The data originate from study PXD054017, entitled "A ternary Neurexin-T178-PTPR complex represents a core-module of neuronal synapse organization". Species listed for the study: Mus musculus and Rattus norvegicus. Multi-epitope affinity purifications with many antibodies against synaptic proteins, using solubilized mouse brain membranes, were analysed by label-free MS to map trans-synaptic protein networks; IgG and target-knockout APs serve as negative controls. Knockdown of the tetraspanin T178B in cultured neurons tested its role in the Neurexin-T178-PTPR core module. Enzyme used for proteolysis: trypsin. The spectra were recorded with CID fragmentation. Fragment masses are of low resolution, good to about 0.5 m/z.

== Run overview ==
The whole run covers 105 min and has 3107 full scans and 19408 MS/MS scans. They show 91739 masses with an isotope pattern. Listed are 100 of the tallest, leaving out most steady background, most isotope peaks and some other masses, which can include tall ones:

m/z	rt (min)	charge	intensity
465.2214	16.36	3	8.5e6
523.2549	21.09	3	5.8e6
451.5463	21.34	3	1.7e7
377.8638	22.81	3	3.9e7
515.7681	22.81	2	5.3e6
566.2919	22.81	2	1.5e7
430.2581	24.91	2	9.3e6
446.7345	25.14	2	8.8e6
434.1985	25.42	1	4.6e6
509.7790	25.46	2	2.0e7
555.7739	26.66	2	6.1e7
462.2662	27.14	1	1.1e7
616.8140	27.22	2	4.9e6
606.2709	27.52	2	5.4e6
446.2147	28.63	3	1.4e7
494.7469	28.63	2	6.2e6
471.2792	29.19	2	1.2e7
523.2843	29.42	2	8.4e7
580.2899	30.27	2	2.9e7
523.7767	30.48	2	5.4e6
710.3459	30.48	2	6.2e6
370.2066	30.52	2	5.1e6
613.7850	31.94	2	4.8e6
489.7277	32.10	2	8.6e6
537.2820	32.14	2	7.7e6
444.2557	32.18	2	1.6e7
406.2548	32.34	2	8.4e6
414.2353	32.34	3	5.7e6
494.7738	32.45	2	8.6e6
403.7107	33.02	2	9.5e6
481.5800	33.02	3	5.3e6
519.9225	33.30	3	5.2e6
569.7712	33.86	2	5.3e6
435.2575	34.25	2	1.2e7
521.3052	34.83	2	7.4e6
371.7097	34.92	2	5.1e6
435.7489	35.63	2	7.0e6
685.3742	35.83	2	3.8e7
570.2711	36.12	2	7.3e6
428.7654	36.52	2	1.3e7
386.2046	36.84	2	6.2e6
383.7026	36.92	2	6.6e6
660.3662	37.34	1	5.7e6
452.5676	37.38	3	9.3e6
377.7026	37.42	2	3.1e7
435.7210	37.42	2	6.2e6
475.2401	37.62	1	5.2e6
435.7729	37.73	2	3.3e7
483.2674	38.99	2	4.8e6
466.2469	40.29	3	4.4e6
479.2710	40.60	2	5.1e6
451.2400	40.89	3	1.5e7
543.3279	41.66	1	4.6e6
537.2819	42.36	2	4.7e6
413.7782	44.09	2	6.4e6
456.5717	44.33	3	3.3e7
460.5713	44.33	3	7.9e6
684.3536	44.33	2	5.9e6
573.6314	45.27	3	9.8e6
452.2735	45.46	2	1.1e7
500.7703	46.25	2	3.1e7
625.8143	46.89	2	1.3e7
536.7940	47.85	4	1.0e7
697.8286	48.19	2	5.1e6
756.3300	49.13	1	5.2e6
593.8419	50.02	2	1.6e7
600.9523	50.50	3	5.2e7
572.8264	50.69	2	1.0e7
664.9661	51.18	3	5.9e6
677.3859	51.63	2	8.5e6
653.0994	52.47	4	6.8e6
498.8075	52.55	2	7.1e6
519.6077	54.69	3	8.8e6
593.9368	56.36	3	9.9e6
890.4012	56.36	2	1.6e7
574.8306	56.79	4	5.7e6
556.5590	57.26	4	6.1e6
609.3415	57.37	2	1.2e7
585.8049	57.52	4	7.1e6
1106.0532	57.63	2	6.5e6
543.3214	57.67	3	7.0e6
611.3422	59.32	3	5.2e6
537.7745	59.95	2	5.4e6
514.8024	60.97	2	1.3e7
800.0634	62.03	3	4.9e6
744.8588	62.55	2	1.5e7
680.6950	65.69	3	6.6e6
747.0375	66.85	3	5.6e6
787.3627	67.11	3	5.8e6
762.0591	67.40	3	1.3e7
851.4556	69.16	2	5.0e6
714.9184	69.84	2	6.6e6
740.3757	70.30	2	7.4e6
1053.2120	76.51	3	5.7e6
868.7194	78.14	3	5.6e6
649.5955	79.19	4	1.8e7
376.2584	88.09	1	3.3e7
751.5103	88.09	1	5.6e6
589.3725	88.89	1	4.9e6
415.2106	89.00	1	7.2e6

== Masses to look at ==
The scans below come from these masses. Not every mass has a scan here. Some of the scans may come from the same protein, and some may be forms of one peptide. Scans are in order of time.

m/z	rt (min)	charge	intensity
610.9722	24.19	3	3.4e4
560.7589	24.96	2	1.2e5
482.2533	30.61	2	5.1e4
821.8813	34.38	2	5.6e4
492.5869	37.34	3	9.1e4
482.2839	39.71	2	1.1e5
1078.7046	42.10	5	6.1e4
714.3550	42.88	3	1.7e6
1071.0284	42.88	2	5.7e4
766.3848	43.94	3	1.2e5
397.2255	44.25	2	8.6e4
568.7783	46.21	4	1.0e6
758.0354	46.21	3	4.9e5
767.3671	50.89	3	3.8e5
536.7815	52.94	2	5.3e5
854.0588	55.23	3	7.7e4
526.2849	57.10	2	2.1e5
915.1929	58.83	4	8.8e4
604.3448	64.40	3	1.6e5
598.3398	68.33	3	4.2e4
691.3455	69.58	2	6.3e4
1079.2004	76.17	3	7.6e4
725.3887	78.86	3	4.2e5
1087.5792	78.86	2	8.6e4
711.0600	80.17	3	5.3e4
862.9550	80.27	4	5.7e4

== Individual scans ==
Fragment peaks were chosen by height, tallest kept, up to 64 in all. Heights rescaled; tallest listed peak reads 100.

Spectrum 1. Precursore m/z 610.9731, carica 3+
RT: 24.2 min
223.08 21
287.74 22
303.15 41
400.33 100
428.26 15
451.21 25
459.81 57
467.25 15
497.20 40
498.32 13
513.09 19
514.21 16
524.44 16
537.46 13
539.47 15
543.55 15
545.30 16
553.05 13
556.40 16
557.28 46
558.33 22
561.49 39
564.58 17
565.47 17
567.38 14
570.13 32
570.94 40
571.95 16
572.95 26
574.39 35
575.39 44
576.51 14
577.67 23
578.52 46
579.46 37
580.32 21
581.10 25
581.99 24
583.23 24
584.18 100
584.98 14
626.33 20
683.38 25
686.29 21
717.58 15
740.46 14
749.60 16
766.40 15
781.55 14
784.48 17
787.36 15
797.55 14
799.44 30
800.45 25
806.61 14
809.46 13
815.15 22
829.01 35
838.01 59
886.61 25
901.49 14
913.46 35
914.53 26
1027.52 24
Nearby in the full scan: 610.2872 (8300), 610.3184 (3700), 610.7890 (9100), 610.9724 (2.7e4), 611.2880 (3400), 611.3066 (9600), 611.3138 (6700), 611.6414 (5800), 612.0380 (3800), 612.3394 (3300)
Fragment matches: no assignments
Top candidate: unassigned

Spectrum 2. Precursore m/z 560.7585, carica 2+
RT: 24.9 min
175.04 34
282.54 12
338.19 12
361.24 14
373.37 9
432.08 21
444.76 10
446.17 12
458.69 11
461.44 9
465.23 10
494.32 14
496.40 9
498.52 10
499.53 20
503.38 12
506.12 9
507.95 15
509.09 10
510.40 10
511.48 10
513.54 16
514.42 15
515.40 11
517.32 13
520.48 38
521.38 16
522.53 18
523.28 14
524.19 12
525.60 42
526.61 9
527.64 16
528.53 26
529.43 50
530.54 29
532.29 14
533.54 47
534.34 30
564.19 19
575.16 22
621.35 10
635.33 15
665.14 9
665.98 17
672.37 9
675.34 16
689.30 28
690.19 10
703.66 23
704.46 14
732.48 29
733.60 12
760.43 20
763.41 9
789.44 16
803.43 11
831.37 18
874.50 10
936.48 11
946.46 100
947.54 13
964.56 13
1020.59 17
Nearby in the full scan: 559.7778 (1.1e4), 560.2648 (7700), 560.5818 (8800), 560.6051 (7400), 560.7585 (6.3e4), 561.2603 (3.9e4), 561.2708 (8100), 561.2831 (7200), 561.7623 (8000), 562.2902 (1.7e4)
Fragment matches: {"175.04": "y_1", "361.24": "y_3", "432.08": "y_4", "675.34": "y_6", "338.19": "y_6^2+", "789.44": "y_7", "936.48": "y_8", "446.17": "b_3", "575.16": "b_4", "689.30": "b_5", "760.43": "b_6", "831.37": "b_7", "946.46": "b_8", "672.37": "b_5-NH3", "690.19": "b_5 isotope", "947.54": "b_8 isotope"}
Top candidate: (+27.99)-RFNENAADR, toss-up

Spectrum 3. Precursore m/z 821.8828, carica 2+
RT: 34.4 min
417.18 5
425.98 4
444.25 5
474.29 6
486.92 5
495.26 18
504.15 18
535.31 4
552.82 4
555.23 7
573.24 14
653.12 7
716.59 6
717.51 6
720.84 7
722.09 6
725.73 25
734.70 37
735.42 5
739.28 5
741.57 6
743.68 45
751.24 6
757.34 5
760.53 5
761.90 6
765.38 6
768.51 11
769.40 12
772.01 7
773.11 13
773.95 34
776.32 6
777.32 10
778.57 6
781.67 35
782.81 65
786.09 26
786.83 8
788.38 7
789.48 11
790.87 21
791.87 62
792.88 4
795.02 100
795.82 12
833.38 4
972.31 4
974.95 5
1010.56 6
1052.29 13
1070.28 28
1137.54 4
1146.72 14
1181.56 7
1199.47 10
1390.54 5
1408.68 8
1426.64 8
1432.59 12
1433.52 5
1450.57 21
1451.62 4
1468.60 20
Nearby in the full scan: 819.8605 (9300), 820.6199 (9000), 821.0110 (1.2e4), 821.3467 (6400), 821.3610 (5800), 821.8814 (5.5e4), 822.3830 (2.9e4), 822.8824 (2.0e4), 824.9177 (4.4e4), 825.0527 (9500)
Fragment matches: {"444.25": "y_3", "573.24": "y_4", "757.34": "y_11^2+", "1070.28": "b_8", "1199.47": "b_9", "1468.60": "b_11", "734.70": "b_11^2+", "555.23": "y_4-H2O", "833.38": "y_6-H2O", "495.26": "y_7-H2O^2+", "1052.29": "b_8-H2O", "1181.56": "b_9-H2O", "1450.57": "b_11-H2O", "504.15": "b_4-NH3 or y_7^2+"}
Top candidate: (+27.99)-TNYNDRYDEIRR, likely; T(+27.99)NYNDRYDEIRR, long shot

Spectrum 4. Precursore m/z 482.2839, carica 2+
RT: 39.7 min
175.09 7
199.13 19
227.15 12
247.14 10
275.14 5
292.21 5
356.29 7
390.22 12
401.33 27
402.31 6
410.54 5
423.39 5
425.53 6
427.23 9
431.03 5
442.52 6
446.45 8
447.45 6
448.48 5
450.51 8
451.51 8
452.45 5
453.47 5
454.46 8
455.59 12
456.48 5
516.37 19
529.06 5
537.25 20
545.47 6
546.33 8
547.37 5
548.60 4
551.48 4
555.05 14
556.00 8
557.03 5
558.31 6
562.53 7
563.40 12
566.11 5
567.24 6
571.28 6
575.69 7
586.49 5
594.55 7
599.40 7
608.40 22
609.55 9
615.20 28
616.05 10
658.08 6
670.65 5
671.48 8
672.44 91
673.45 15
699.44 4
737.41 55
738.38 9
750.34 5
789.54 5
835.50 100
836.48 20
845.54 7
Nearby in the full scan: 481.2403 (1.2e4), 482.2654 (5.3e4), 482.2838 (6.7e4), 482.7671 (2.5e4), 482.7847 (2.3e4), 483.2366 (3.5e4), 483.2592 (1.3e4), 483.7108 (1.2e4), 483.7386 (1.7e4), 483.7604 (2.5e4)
Fragment matches: no assignments
Top candidate: no reliable match

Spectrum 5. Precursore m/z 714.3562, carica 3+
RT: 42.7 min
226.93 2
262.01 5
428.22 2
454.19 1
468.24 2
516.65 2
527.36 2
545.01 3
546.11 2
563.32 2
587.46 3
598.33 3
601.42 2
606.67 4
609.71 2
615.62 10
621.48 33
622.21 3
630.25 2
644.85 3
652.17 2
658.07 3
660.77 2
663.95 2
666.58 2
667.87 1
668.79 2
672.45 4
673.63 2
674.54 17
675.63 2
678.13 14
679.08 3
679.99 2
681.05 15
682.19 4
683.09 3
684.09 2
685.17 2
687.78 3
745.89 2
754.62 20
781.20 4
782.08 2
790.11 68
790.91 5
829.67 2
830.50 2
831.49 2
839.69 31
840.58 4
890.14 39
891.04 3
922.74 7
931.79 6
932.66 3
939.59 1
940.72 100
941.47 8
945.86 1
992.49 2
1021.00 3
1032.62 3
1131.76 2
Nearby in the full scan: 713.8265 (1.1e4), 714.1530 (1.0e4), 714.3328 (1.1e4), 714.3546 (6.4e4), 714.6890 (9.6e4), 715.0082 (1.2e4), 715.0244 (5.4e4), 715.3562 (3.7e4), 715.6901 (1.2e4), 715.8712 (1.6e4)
Fragment matches: {"587.46": "y_6", "1032.62": "y_10", "681.05": "y_13^2+", "754.62": "y_14^2+", "790.11": "y_15^2+", "839.69": "y_16^2+", "890.14": "y_17^2+", "940.72": "y_18^2+", "262.01": "b_2", "781.20": "b_7", "621.48": "y_12-H2O^2+ or y_18-H2O^3+", "782.08": "b_7 isotope"}
Top candidate: TC(+57.02)TTVAFTQVNSEDKGALAK, near certain

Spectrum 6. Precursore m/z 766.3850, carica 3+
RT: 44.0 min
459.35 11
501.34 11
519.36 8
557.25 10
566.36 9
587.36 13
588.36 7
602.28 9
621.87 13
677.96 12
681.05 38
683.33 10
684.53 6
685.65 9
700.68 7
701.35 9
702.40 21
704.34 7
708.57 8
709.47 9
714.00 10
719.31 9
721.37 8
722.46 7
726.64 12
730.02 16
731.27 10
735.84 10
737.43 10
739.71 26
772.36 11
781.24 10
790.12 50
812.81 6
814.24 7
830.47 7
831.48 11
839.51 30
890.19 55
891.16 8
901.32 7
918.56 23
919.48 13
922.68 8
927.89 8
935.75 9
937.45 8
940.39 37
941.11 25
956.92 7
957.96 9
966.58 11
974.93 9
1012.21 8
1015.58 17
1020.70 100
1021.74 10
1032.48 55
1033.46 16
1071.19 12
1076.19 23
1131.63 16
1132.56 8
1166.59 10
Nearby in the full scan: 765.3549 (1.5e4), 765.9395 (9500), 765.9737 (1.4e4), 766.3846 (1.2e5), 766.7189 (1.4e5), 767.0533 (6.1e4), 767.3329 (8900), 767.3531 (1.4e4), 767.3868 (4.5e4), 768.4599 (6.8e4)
Relative to scan 5, the neutral mass is about 156.09 Da heavier. Shared peaks include scan 5's y_6, y_10, y_13^2+, y_15^2+, y_16^2+, y_17^2+ and y_18^2+. Moved by the same mass: that scan's b_7 to 937.45 (b_8 here).
Fragment matches: {"459.35": "y_5", "587.36": "y_6", "702.40": "y_7", "831.48": "y_8", "918.56": "y_9", "1032.48": "y_10", "1131.63": "y_11", "566.36": "y_11^2+", "681.05": "y_13^2+", "790.12": "y_15^2+", "839.51": "y_16^2+", "890.19": "y_17^2+", "940.39": "y_18^2+", "1020.70": "y_19^2+", "1071.19": "y_20^2+", "719.31": "b_6", "937.45": "b_8", "1166.59": "b_10", "1076.19": "b_20^2+", "830.47": "y_16-H2O^2+", "602.28": "b_5-H2O", "701.35": "b_6-H2O", "772.36": "b_7-H2O", "919.48": "y_9 isotope", "1033.46": "y_10 isotope", "1132.56": "y_11 isotope"}
Top candidate: (+27.99)-KTC(+57.02)TTVAFTQVNSEDKGALAK, likely; KT(+27.99)C(+57.02)TTVAFTQVNSEDKGALAK, long shot

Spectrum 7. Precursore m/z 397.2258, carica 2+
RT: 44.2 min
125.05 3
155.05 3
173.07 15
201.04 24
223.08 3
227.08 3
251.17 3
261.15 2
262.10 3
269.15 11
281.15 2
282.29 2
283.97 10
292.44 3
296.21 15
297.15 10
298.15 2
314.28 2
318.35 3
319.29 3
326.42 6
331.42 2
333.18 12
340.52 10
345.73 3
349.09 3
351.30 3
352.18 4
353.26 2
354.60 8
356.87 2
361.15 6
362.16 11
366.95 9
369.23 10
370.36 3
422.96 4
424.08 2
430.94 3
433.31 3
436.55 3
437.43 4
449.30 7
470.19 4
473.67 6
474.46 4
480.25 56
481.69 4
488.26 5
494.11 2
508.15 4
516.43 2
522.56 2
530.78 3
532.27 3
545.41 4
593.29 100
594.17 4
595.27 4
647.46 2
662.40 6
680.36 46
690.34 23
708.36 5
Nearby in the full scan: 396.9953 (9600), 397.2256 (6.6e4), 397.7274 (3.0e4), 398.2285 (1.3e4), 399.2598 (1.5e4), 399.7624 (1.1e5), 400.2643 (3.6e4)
Fragment matches: {"262.10": "y_2", "333.18": "y_3", "480.25": "y_4", "593.29": "y_5", "680.36": "y_6", "201.04": "b_2", "314.28": "b_3", "532.27": "b_5", "662.40": "y_6-H2O", "296.21": "b_3-H2O", "173.07": "a_2", "594.17": "y_5 isotope"}
Top candidate: LSIFADK, near certain

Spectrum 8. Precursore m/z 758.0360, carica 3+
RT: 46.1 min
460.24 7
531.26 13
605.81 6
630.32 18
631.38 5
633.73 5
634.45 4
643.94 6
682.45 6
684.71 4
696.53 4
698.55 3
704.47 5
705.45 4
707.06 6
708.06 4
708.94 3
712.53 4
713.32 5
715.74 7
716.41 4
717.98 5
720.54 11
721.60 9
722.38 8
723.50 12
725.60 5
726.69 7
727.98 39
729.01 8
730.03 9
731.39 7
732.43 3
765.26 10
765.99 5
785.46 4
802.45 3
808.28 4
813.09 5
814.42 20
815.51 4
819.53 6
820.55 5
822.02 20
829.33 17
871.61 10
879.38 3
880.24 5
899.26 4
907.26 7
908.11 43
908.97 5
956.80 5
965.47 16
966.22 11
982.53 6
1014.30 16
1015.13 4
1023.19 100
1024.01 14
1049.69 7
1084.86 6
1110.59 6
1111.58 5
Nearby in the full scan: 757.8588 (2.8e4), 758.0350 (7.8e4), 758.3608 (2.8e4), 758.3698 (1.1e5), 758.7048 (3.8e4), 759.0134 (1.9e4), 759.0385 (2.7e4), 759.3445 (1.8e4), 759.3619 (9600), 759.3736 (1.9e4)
Fragment matches: {"460.24": "y_4", "531.26": "y_5", "630.32": "y_6", "814.42": "y_8", "727.98": "y_13^2+", "785.46": "y_14^2+", "829.33": "y_15^2+", "908.11": "y_17^2+", "965.47": "y_18^2+", "1023.19": "y_19^2+", "730.03": "b_13^2+", "765.26": "b_14^2+", "822.02": "b_15^2+", "871.61": "b_16^2+", "1014.30": "y_19-H2O^2+ or y_19-NH3^2+", "631.38": "y_6 isotope", "815.51": "y_8 isotope"}
Top candidate: NIDDGTSDRPYSHALVAGIDR, near certain

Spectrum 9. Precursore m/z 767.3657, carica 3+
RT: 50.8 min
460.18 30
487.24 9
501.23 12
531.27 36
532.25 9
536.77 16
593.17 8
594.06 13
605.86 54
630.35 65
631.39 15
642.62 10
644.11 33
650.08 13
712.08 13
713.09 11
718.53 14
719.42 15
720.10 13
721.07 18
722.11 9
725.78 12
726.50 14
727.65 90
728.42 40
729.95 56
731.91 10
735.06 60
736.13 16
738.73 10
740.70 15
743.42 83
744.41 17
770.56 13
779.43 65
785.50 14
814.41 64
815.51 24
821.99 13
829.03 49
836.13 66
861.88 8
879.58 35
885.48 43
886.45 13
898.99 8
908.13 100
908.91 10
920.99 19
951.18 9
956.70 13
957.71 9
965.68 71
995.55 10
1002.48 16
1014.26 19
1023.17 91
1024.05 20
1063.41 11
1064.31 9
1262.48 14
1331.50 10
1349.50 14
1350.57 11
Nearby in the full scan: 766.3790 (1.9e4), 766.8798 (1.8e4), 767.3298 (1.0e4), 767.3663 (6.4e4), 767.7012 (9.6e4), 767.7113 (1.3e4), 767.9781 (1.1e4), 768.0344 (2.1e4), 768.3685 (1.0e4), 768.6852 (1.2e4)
Against scan 8, the neutral mass is about 27.99 Da heavier. Recurring here: that scan's y_6, y_8, y_13^2+, y_14^2+, y_15^2+, y_17^2+, y_18^2+ and y_19^2+. Shifted by that mass, divided by the ion's charge: that scan's b_14^2+ to 779.43, b_15^2+ to 836.13, b_16^2+ to 885.48.
Fragment matches: {"460.18": "y_4", "531.27": "y_5", "630.35": "y_6", "743.42": "y_7", "814.41": "y_8", "650.08": "y_12^2+", "727.65": "y_13^2+", "785.50": "y_14^2+", "829.03": "y_15^2+", "879.58": "y_16^2+", "908.13": "y_17^2+", "605.86": "y_17^3+", "965.68": "y_18^2+", "1023.17": "y_19^2+", "1002.48": "b_9", "1262.48": "b_11", "1349.50": "b_12", "779.43": "b_14^2+", "836.13": "b_15^2+", "885.48": "b_16^2+", "920.99": "b_17^2+", "1063.41": "b_20^2+", "1331.50": "b_12-H2O", "644.11": "y_18^3+ or b_6", "532.25": "y_5 isotope", "631.39": "y_6 isotope", "744.41": "y_7 isotope", "815.51": "y_8 isotope", "1350.57": "b_12 isotope"}
Top candidate: (+27.99)-NIDDGTSDRPYSHALVAGIDR, likely

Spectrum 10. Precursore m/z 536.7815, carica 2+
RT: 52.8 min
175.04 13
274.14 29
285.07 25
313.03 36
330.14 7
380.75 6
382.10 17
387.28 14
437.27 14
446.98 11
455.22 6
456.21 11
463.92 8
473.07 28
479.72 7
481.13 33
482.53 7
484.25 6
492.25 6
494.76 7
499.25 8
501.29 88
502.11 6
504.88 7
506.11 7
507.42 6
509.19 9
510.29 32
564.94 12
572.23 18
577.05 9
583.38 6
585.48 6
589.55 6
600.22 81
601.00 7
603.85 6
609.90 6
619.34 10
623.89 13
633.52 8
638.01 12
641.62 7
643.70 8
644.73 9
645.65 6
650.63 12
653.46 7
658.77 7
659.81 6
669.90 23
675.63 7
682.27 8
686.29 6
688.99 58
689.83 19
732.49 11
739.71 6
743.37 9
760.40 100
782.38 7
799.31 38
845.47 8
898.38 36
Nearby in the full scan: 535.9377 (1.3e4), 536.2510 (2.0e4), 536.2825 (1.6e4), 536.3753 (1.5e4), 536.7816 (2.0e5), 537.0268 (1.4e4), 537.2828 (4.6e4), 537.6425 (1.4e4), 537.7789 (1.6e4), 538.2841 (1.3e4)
Fragment matches: {"175.04": "y_1", "274.14": "y_2", "387.28": "y_3", "501.29": "y_4", "600.22": "y_5", "760.40": "y_6", "380.75": "y_6^2+", "437.27": "y_7^2+", "313.03": "b_3", "473.07": "b_4", "572.23": "b_5", "686.29": "b_6", "799.31": "b_7", "898.38": "b_8", "484.25": "y_4-NH3", "583.38": "y_5-NH3", "743.37": "y_6-NH3", "455.22": "b_4-H2O", "782.38": "b_7-NH3", "285.07": "a_3", "502.11": "y_4 isotope"}
Top candidate: (+27.99)-GNLC(+57.02)VNLVR, toss-up; (+27.99)-GNLC(+57.02)VNIVR, long shot

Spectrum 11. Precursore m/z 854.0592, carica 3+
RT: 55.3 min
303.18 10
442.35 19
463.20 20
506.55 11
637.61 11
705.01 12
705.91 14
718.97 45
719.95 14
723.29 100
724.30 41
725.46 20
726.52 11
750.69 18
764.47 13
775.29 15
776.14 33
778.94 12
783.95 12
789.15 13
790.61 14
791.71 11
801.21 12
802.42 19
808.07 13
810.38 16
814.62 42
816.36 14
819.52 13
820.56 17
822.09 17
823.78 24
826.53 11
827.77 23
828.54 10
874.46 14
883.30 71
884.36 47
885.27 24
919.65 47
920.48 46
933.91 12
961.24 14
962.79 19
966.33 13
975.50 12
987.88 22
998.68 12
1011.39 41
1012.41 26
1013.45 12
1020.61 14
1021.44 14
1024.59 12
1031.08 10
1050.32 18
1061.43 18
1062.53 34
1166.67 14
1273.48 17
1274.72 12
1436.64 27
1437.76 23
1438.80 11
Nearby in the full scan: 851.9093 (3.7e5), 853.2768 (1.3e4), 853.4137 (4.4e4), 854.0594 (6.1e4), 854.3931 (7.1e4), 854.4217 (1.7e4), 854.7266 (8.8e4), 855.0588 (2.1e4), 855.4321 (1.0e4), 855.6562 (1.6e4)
Fragment matches: {"303.18": "y_2", "463.20": "y_3", "723.29": "y_5", "883.30": "y_6", "442.35": "y_6^2+", "1011.39": "y_7", "808.07": "y_12^2+", "1061.43": "b_10", "1273.48": "b_12", "637.61": "b_12^2+", "1436.64": "b_13", "718.97": "b_13^2+", "775.29": "b_14^2+", "919.65": "b_16^2+", "1166.67": "y_19-H2O^2+", "724.30": "y_5 isotope", "884.36": "y_6 isotope", "1012.41": "y_7 isotope", "1437.76": "b_13 isotope"}
Top candidate: LPPPPPPSYDPDYIQC(+57.02)PYC(+57.02)QR, very likely

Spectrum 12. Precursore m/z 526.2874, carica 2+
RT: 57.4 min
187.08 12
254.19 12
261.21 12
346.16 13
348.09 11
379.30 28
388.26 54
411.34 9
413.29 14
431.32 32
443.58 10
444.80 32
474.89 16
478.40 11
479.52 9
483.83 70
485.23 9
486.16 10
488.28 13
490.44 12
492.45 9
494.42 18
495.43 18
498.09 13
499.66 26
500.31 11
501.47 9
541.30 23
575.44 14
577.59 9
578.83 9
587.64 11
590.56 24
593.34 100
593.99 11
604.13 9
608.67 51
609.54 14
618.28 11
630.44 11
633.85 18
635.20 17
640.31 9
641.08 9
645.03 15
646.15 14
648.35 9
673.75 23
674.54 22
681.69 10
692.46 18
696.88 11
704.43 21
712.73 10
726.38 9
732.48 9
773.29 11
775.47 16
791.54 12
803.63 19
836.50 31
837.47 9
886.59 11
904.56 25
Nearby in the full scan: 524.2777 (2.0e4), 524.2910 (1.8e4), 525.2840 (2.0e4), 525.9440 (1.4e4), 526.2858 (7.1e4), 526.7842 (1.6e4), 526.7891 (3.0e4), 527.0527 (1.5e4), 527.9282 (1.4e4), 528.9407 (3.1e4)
Fragment matches: {"261.21": "y_2", "348.09": "y_3", "726.38": "y_6", "413.29": "b_4", "541.30": "b_5", "704.43": "b_6", "791.54": "b_7", "904.56": "b_8", "886.59": "b_8-H2O"}
Top candidate: VLLSQYSLE, very likely

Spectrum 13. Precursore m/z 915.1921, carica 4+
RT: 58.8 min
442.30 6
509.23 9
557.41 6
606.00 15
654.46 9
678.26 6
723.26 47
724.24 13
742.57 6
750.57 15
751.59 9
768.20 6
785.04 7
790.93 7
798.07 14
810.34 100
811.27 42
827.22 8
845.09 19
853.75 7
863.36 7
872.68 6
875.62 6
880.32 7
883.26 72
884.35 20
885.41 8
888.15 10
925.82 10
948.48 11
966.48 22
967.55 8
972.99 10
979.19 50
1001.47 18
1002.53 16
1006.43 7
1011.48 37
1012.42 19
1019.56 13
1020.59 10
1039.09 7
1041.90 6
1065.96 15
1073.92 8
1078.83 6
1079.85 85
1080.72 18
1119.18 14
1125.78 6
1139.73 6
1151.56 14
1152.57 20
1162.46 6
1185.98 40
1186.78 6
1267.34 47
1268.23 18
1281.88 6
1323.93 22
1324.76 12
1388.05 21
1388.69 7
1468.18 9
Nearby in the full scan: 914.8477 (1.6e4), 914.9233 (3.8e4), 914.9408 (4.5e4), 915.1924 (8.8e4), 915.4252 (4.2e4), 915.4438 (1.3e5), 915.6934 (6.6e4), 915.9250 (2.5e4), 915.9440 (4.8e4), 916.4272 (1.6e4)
Fragment matches: {"723.26": "y_5", "883.26": "y_6", "442.30": "y_6^2+", "1011.48": "y_7", "750.57": "y_11^2+", "606.00": "b_12^2+", "654.46": "b_13^2+", "1079.85": "b_21^2+", "1185.98": "b_23^2+", "1267.34": "b_24^2+", "845.09": "b_24^3+", "1323.93": "b_25^2+", "1388.05": "b_26^2+", "925.82": "b_26^3+", "1468.18": "b_27^2+", "979.19": "b_27^3+", "888.15": "b_18-H2O^2+", "724.24": "y_5 isotope", "884.35": "y_6 isotope", "1012.42": "y_7 isotope"}
Top candidate: GLDQALKEGGKLPPPPPPSYDPDYIQC(+57.02)PYC(+57.02)QR picked at isotope +1, very likely

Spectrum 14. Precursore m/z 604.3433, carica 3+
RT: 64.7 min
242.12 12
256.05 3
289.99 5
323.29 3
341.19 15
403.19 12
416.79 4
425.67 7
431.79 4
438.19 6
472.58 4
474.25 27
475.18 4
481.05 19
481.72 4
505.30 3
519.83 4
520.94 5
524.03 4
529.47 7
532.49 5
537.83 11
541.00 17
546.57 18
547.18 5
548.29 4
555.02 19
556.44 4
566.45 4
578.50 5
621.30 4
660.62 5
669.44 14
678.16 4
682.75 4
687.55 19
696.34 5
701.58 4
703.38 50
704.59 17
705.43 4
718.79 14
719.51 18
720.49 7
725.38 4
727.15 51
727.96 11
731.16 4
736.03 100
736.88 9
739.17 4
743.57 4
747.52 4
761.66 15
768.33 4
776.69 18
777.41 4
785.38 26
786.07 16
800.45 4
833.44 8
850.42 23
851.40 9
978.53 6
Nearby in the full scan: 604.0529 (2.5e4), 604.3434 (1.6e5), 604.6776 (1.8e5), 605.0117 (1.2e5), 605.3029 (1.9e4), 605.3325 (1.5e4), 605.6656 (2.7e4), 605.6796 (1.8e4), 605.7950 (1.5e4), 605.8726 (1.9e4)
Fragment matches: {"403.19": "y_3", "474.25": "y_4", "703.38": "y_6", "850.42": "y_7", "425.67": "y_7^2+", "978.53": "y_8", "687.55": "y_12^2+", "736.03": "y_13^2+", "785.38": "y_14^2+", "242.12": "b_2", "341.19": "b_3", "438.19": "b_4", "719.51": "b_7", "555.02": "b_10^2+", "669.44": "b_12^2+", "761.66": "b_14^2+", "537.83": "y_9-H2O^2+", "727.15": "y_13-H2O^2+", "323.29": "b_3-H2O", "475.18": "y_4 isotope", "720.49": "b_7 isotope", "851.40": "y_7 isotope"}
Top candidate: LKVPPAINQFTQALDR, near certain

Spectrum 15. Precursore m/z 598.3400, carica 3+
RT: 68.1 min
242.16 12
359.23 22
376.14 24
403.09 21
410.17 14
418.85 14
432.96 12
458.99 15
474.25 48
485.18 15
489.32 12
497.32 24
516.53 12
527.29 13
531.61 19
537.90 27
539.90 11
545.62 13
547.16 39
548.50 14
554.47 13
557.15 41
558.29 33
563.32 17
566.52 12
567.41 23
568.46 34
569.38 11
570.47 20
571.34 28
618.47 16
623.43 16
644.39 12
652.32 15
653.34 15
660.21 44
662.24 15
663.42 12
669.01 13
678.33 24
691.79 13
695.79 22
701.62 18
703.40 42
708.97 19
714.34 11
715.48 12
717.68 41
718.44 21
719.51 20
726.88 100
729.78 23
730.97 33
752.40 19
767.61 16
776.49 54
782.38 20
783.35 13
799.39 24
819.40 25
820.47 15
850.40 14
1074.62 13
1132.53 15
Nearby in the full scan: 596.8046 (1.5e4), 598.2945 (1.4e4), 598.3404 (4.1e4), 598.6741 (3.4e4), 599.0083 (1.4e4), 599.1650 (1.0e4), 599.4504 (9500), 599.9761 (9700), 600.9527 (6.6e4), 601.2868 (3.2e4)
Fragment matches: no assignments
Top candidate: no reliable match

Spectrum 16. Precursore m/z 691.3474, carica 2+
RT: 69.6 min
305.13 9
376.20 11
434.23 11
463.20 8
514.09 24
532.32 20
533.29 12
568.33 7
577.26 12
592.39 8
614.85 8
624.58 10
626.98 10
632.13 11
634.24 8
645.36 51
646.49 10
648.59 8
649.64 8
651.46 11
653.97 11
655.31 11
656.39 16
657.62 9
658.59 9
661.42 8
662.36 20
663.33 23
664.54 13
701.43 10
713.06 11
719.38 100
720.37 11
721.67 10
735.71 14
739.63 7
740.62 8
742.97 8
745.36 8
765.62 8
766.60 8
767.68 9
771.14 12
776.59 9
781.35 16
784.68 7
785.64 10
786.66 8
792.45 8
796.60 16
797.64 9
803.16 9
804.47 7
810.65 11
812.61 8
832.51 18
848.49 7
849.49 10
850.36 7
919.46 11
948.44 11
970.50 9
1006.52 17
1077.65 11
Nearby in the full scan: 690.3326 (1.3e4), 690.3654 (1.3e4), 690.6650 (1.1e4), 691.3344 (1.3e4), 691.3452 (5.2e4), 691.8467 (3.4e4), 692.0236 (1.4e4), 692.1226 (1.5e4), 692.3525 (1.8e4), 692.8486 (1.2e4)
Fragment matches: {"305.13": "y_3", "434.23": "y_4", "533.29": "y_5", "662.36": "y_6", "719.38": "y_7", "832.51": "y_8", "919.46": "y_9", "1006.52": "y_10", "577.26": "y_11^2+", "376.20": "b_3", "463.20": "b_4", "663.33": "b_6", "849.49": "b_8", "948.44": "b_9", "1077.65": "b_10", "568.33": "y_11-H2O^2+", "532.32": "b_5-H2O", "645.36": "b_6-H2O or y_6-NH3"}
Top candidate: (+27.99)-SLFSSIGEVESAK, likely; S(+27.99)LFSSIGEVESAK, long shot

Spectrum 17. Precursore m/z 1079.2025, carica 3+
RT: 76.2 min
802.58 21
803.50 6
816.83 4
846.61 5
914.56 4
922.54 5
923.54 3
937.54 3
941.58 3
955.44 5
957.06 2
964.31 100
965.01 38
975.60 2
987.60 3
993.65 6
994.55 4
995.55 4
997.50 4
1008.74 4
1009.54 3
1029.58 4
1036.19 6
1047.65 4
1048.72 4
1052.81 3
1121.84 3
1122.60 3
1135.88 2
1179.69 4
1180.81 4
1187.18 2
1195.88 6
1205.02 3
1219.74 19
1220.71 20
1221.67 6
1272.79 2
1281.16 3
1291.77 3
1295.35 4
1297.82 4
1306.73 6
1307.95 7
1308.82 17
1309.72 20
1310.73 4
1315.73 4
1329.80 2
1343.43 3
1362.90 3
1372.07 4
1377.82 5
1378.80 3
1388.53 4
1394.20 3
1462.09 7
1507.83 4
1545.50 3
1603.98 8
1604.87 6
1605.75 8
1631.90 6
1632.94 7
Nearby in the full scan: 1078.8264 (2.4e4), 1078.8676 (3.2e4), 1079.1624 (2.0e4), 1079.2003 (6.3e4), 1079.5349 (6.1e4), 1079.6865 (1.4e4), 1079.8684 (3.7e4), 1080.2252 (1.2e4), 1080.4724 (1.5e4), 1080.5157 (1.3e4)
Fragment matches: {"922.54": "y_7", "1219.74": "y_10", "1306.73": "y_11", "1377.82": "y_12", "1603.98": "y_14", "802.58": "y_14^2+", "964.31": "y_17^2+", "846.61": "b_8", "993.65": "b_9", "1179.69": "b_11", "1308.82": "b_12", "1631.90": "b_15", "965.01": "b_18^2+", "975.60": "b_9-H2O", "1047.65": "b_10-NH3", "1291.77": "b_12-NH3", "923.54": "y_7 isotope", "994.55": "b_9 isotope", "1604.87": "y_14 isotope", "1632.94": "b_15 isotope"}
Top candidate: LSIFADKAFADEPPEPEASPSLWEIEFAK picked at isotope +1, very likely

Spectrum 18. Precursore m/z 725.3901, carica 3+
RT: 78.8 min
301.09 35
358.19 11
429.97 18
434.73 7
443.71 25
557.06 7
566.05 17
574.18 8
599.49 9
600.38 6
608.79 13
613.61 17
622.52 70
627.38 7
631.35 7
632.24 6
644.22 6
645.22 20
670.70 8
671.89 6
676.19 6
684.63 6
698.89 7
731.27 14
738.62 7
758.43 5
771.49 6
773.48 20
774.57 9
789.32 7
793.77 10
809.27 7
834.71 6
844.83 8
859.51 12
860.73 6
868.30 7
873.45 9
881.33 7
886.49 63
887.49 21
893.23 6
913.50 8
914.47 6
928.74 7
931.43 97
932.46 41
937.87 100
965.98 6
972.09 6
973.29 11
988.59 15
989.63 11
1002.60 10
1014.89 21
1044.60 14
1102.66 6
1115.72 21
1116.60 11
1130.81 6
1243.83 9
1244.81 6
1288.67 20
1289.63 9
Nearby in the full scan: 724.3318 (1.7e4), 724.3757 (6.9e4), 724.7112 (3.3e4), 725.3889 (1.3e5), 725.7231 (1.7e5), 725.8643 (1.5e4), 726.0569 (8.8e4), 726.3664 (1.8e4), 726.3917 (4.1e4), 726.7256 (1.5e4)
Fragment matches: {"301.09": "y_3", "931.43": "y_8", "1044.60": "y_9", "1288.67": "y_11", "644.22": "b_6", "773.48": "b_7", "886.49": "b_8", "443.71": "b_8^2+", "566.05": "b_10^2+", "1243.83": "b_11", "622.52": "b_11^2+", "873.45": "b_15^2+", "937.87": "b_16^2+", "1014.89": "b_18^2+", "913.50": "y_8-H2O", "627.38": "b_6-NH3", "774.57": "b_7 isotope", "887.49": "b_8 isotope", "932.46": "y_8 isotope", "1244.81": "b_11 isotope", "1289.63": "y_11 isotope"}
Top candidate: LKAPFSELPFLPLYQEPGQ, near certain

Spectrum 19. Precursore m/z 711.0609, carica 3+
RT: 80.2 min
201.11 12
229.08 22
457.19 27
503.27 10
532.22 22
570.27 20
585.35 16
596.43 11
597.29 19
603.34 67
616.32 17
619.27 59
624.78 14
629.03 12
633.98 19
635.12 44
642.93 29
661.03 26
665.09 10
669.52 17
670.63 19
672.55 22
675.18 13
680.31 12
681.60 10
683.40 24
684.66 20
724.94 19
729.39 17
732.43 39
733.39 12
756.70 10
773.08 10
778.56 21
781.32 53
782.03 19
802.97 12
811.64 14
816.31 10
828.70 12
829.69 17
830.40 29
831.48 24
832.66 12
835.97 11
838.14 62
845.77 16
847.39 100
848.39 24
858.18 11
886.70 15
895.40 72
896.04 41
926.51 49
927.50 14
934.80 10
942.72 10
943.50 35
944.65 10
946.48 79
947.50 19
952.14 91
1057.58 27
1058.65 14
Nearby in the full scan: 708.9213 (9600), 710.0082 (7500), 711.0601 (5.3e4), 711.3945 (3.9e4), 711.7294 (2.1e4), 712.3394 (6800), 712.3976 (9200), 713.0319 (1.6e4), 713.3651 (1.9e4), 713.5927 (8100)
Fragment matches: {"532.22": "y_5", "619.27": "y_6", "732.43": "y_7", "847.39": "y_8", "946.48": "y_9", "603.34": "y_11^2+", "661.03": "y_12^2+", "724.94": "y_13^2+", "781.32": "y_14^2+", "838.14": "y_15^2+", "895.40": "y_16^2+", "952.14": "y_17^2+", "635.12": "y_17^3+", "457.19": "b_4", "570.27": "b_5", "683.40": "b_6", "926.51": "b_8", "642.93": "b_11^2+", "943.50": "b_17^2+", "830.40": "y_8-NH3", "633.98": "b_11-H2O^2+", "201.11": "a_2", "886.70": "b_16^2+ or y_16-H2O^2+", "1057.58": "b_9 or y_10-NH3", "733.39": "y_7 isotope", "848.39": "y_8 isotope", "927.50": "b_8 isotope", "947.50": "y_9 isotope"}
Top candidate: DLLDIIKDMKVDLSTANVK, near certain

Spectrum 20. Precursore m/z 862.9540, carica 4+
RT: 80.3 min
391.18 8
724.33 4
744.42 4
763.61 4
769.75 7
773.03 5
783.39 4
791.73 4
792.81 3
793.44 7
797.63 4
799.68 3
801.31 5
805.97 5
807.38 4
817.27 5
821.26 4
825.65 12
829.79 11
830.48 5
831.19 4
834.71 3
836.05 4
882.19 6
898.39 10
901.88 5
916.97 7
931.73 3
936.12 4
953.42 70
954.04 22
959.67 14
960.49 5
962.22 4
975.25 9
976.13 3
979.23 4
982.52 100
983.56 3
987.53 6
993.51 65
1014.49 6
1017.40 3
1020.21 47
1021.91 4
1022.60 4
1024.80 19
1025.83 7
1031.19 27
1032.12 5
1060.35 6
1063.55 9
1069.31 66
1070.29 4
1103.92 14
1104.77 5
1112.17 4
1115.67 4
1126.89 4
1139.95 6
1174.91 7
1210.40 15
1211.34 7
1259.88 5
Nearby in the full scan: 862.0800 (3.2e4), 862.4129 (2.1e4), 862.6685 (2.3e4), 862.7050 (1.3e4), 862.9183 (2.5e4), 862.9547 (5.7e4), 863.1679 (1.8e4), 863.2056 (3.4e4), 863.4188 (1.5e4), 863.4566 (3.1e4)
Fragment matches: {"975.25": "y_17^2+", "1024.80": "y_18^2+", "1103.92": "y_20^2+", "1210.40": "y_23^2+", "1259.88": "y_24^2+", "953.42": "y_27^3+", "982.52": "y_28^3+", "1020.21": "y_29^3+", "1069.31": "y_30^3+", "391.18": "b_3", "817.27": "b_7"}
Top candidate: NEFLSPELVAAASAVADSLPFDKQTTKSELLR picked at isotope +1, likely

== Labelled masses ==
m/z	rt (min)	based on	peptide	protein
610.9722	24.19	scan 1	unknown	-
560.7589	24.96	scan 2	(+27.99)-RFNENAADR (uncertain)	Zc2hc1a, if the peptide is right
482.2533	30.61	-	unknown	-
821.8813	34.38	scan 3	(+27.99)-TNYNDRYDEIRR (site uncertain)	Rpl7a
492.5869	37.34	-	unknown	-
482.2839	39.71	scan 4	unknown	-
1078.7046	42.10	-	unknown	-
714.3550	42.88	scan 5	TC(+57.02)TTVAFTQVNSEDKGALAK	Rpl7a
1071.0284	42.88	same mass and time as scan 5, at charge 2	TC(+57.02)TTVAFTQVNSEDKGALAK	Rpl7a
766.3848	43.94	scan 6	(+27.99)-KTC(+57.02)TTVAFTQVNSEDKGALAK (site uncertain)	Rpl7a
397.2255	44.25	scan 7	LSIFADK	Mrps31
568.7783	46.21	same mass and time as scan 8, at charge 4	NIDDGTSDRPYSHALVAGIDR	Rpl27
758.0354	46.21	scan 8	NIDDGTSDRPYSHALVAGIDR	Rpl27
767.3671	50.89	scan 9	(+27.99)-NIDDGTSDRPYSHALVAGIDR (uncertain)	Rpl27, if the peptide is right
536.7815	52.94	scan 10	(+27.99)-GNLC(+57.02)VNLVR (I or L uncertain)	C1qb
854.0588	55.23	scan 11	LPPPPPPSYDPDYIQC(+57.02)PYC(+57.02)QR	Zc2hc1a
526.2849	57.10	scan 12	VLLSQYSLE	Lhfpl3
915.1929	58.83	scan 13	GLDQALKEGGKLPPPPPPSYDPDYIQC(+57.02)PYC(+57.02)QR picked at isotope +1	Zc2hc1a
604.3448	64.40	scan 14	LKVPPAINQFTQALDR	Rpl7a
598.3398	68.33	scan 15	unknown	-
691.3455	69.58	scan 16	(+27.99)-SLFSSIGEVESAK (site uncertain)	Elavl1
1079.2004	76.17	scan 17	LSIFADKAFADEPPEPEASPSLWEIEFAK picked at isotope +1	Mrps31
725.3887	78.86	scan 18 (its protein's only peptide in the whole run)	LKAPFSELPFLPLYQEPGQ	Nrip2 (or a close relative) (rests on one peptide)
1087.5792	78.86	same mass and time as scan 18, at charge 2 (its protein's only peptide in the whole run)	LKAPFSELPFLPLYQEPGQ	Nrip2 (or a close relative) (rests on one peptide)
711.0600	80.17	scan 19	DLLDIIKDMKVDLSTANVK	Mrps31
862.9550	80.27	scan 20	NEFLSPELVAAASAVADSLPFDKQTTKSELLR picked at isotope +1 (uncertain)	Mrps31, if the peptide is right

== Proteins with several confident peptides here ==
- Scans 3, 5, 6 and 14: 4 peptides of Large ribosomal subunit protein eL8 (Rpl7a, P12970). These scans cover residues 74-89, 197-217 and 224-235 of its 266 residues.
- Scans 7, 17 and 19: 3 peptides of Small ribosomal subunit protein mS31 (Mrps31, Q61733). These scans cover residues 87-105 and 245-273 of its 384 residues. Scan 20 may belong here too.
- Scans 11 and 13: 2 peptides of Zinc finger C2HC domain-containing protein 1A (Zc2hc1a, Q8BJH1). These scans cover residues 96-127 of its 324 residues. Scan 2 may belong here too.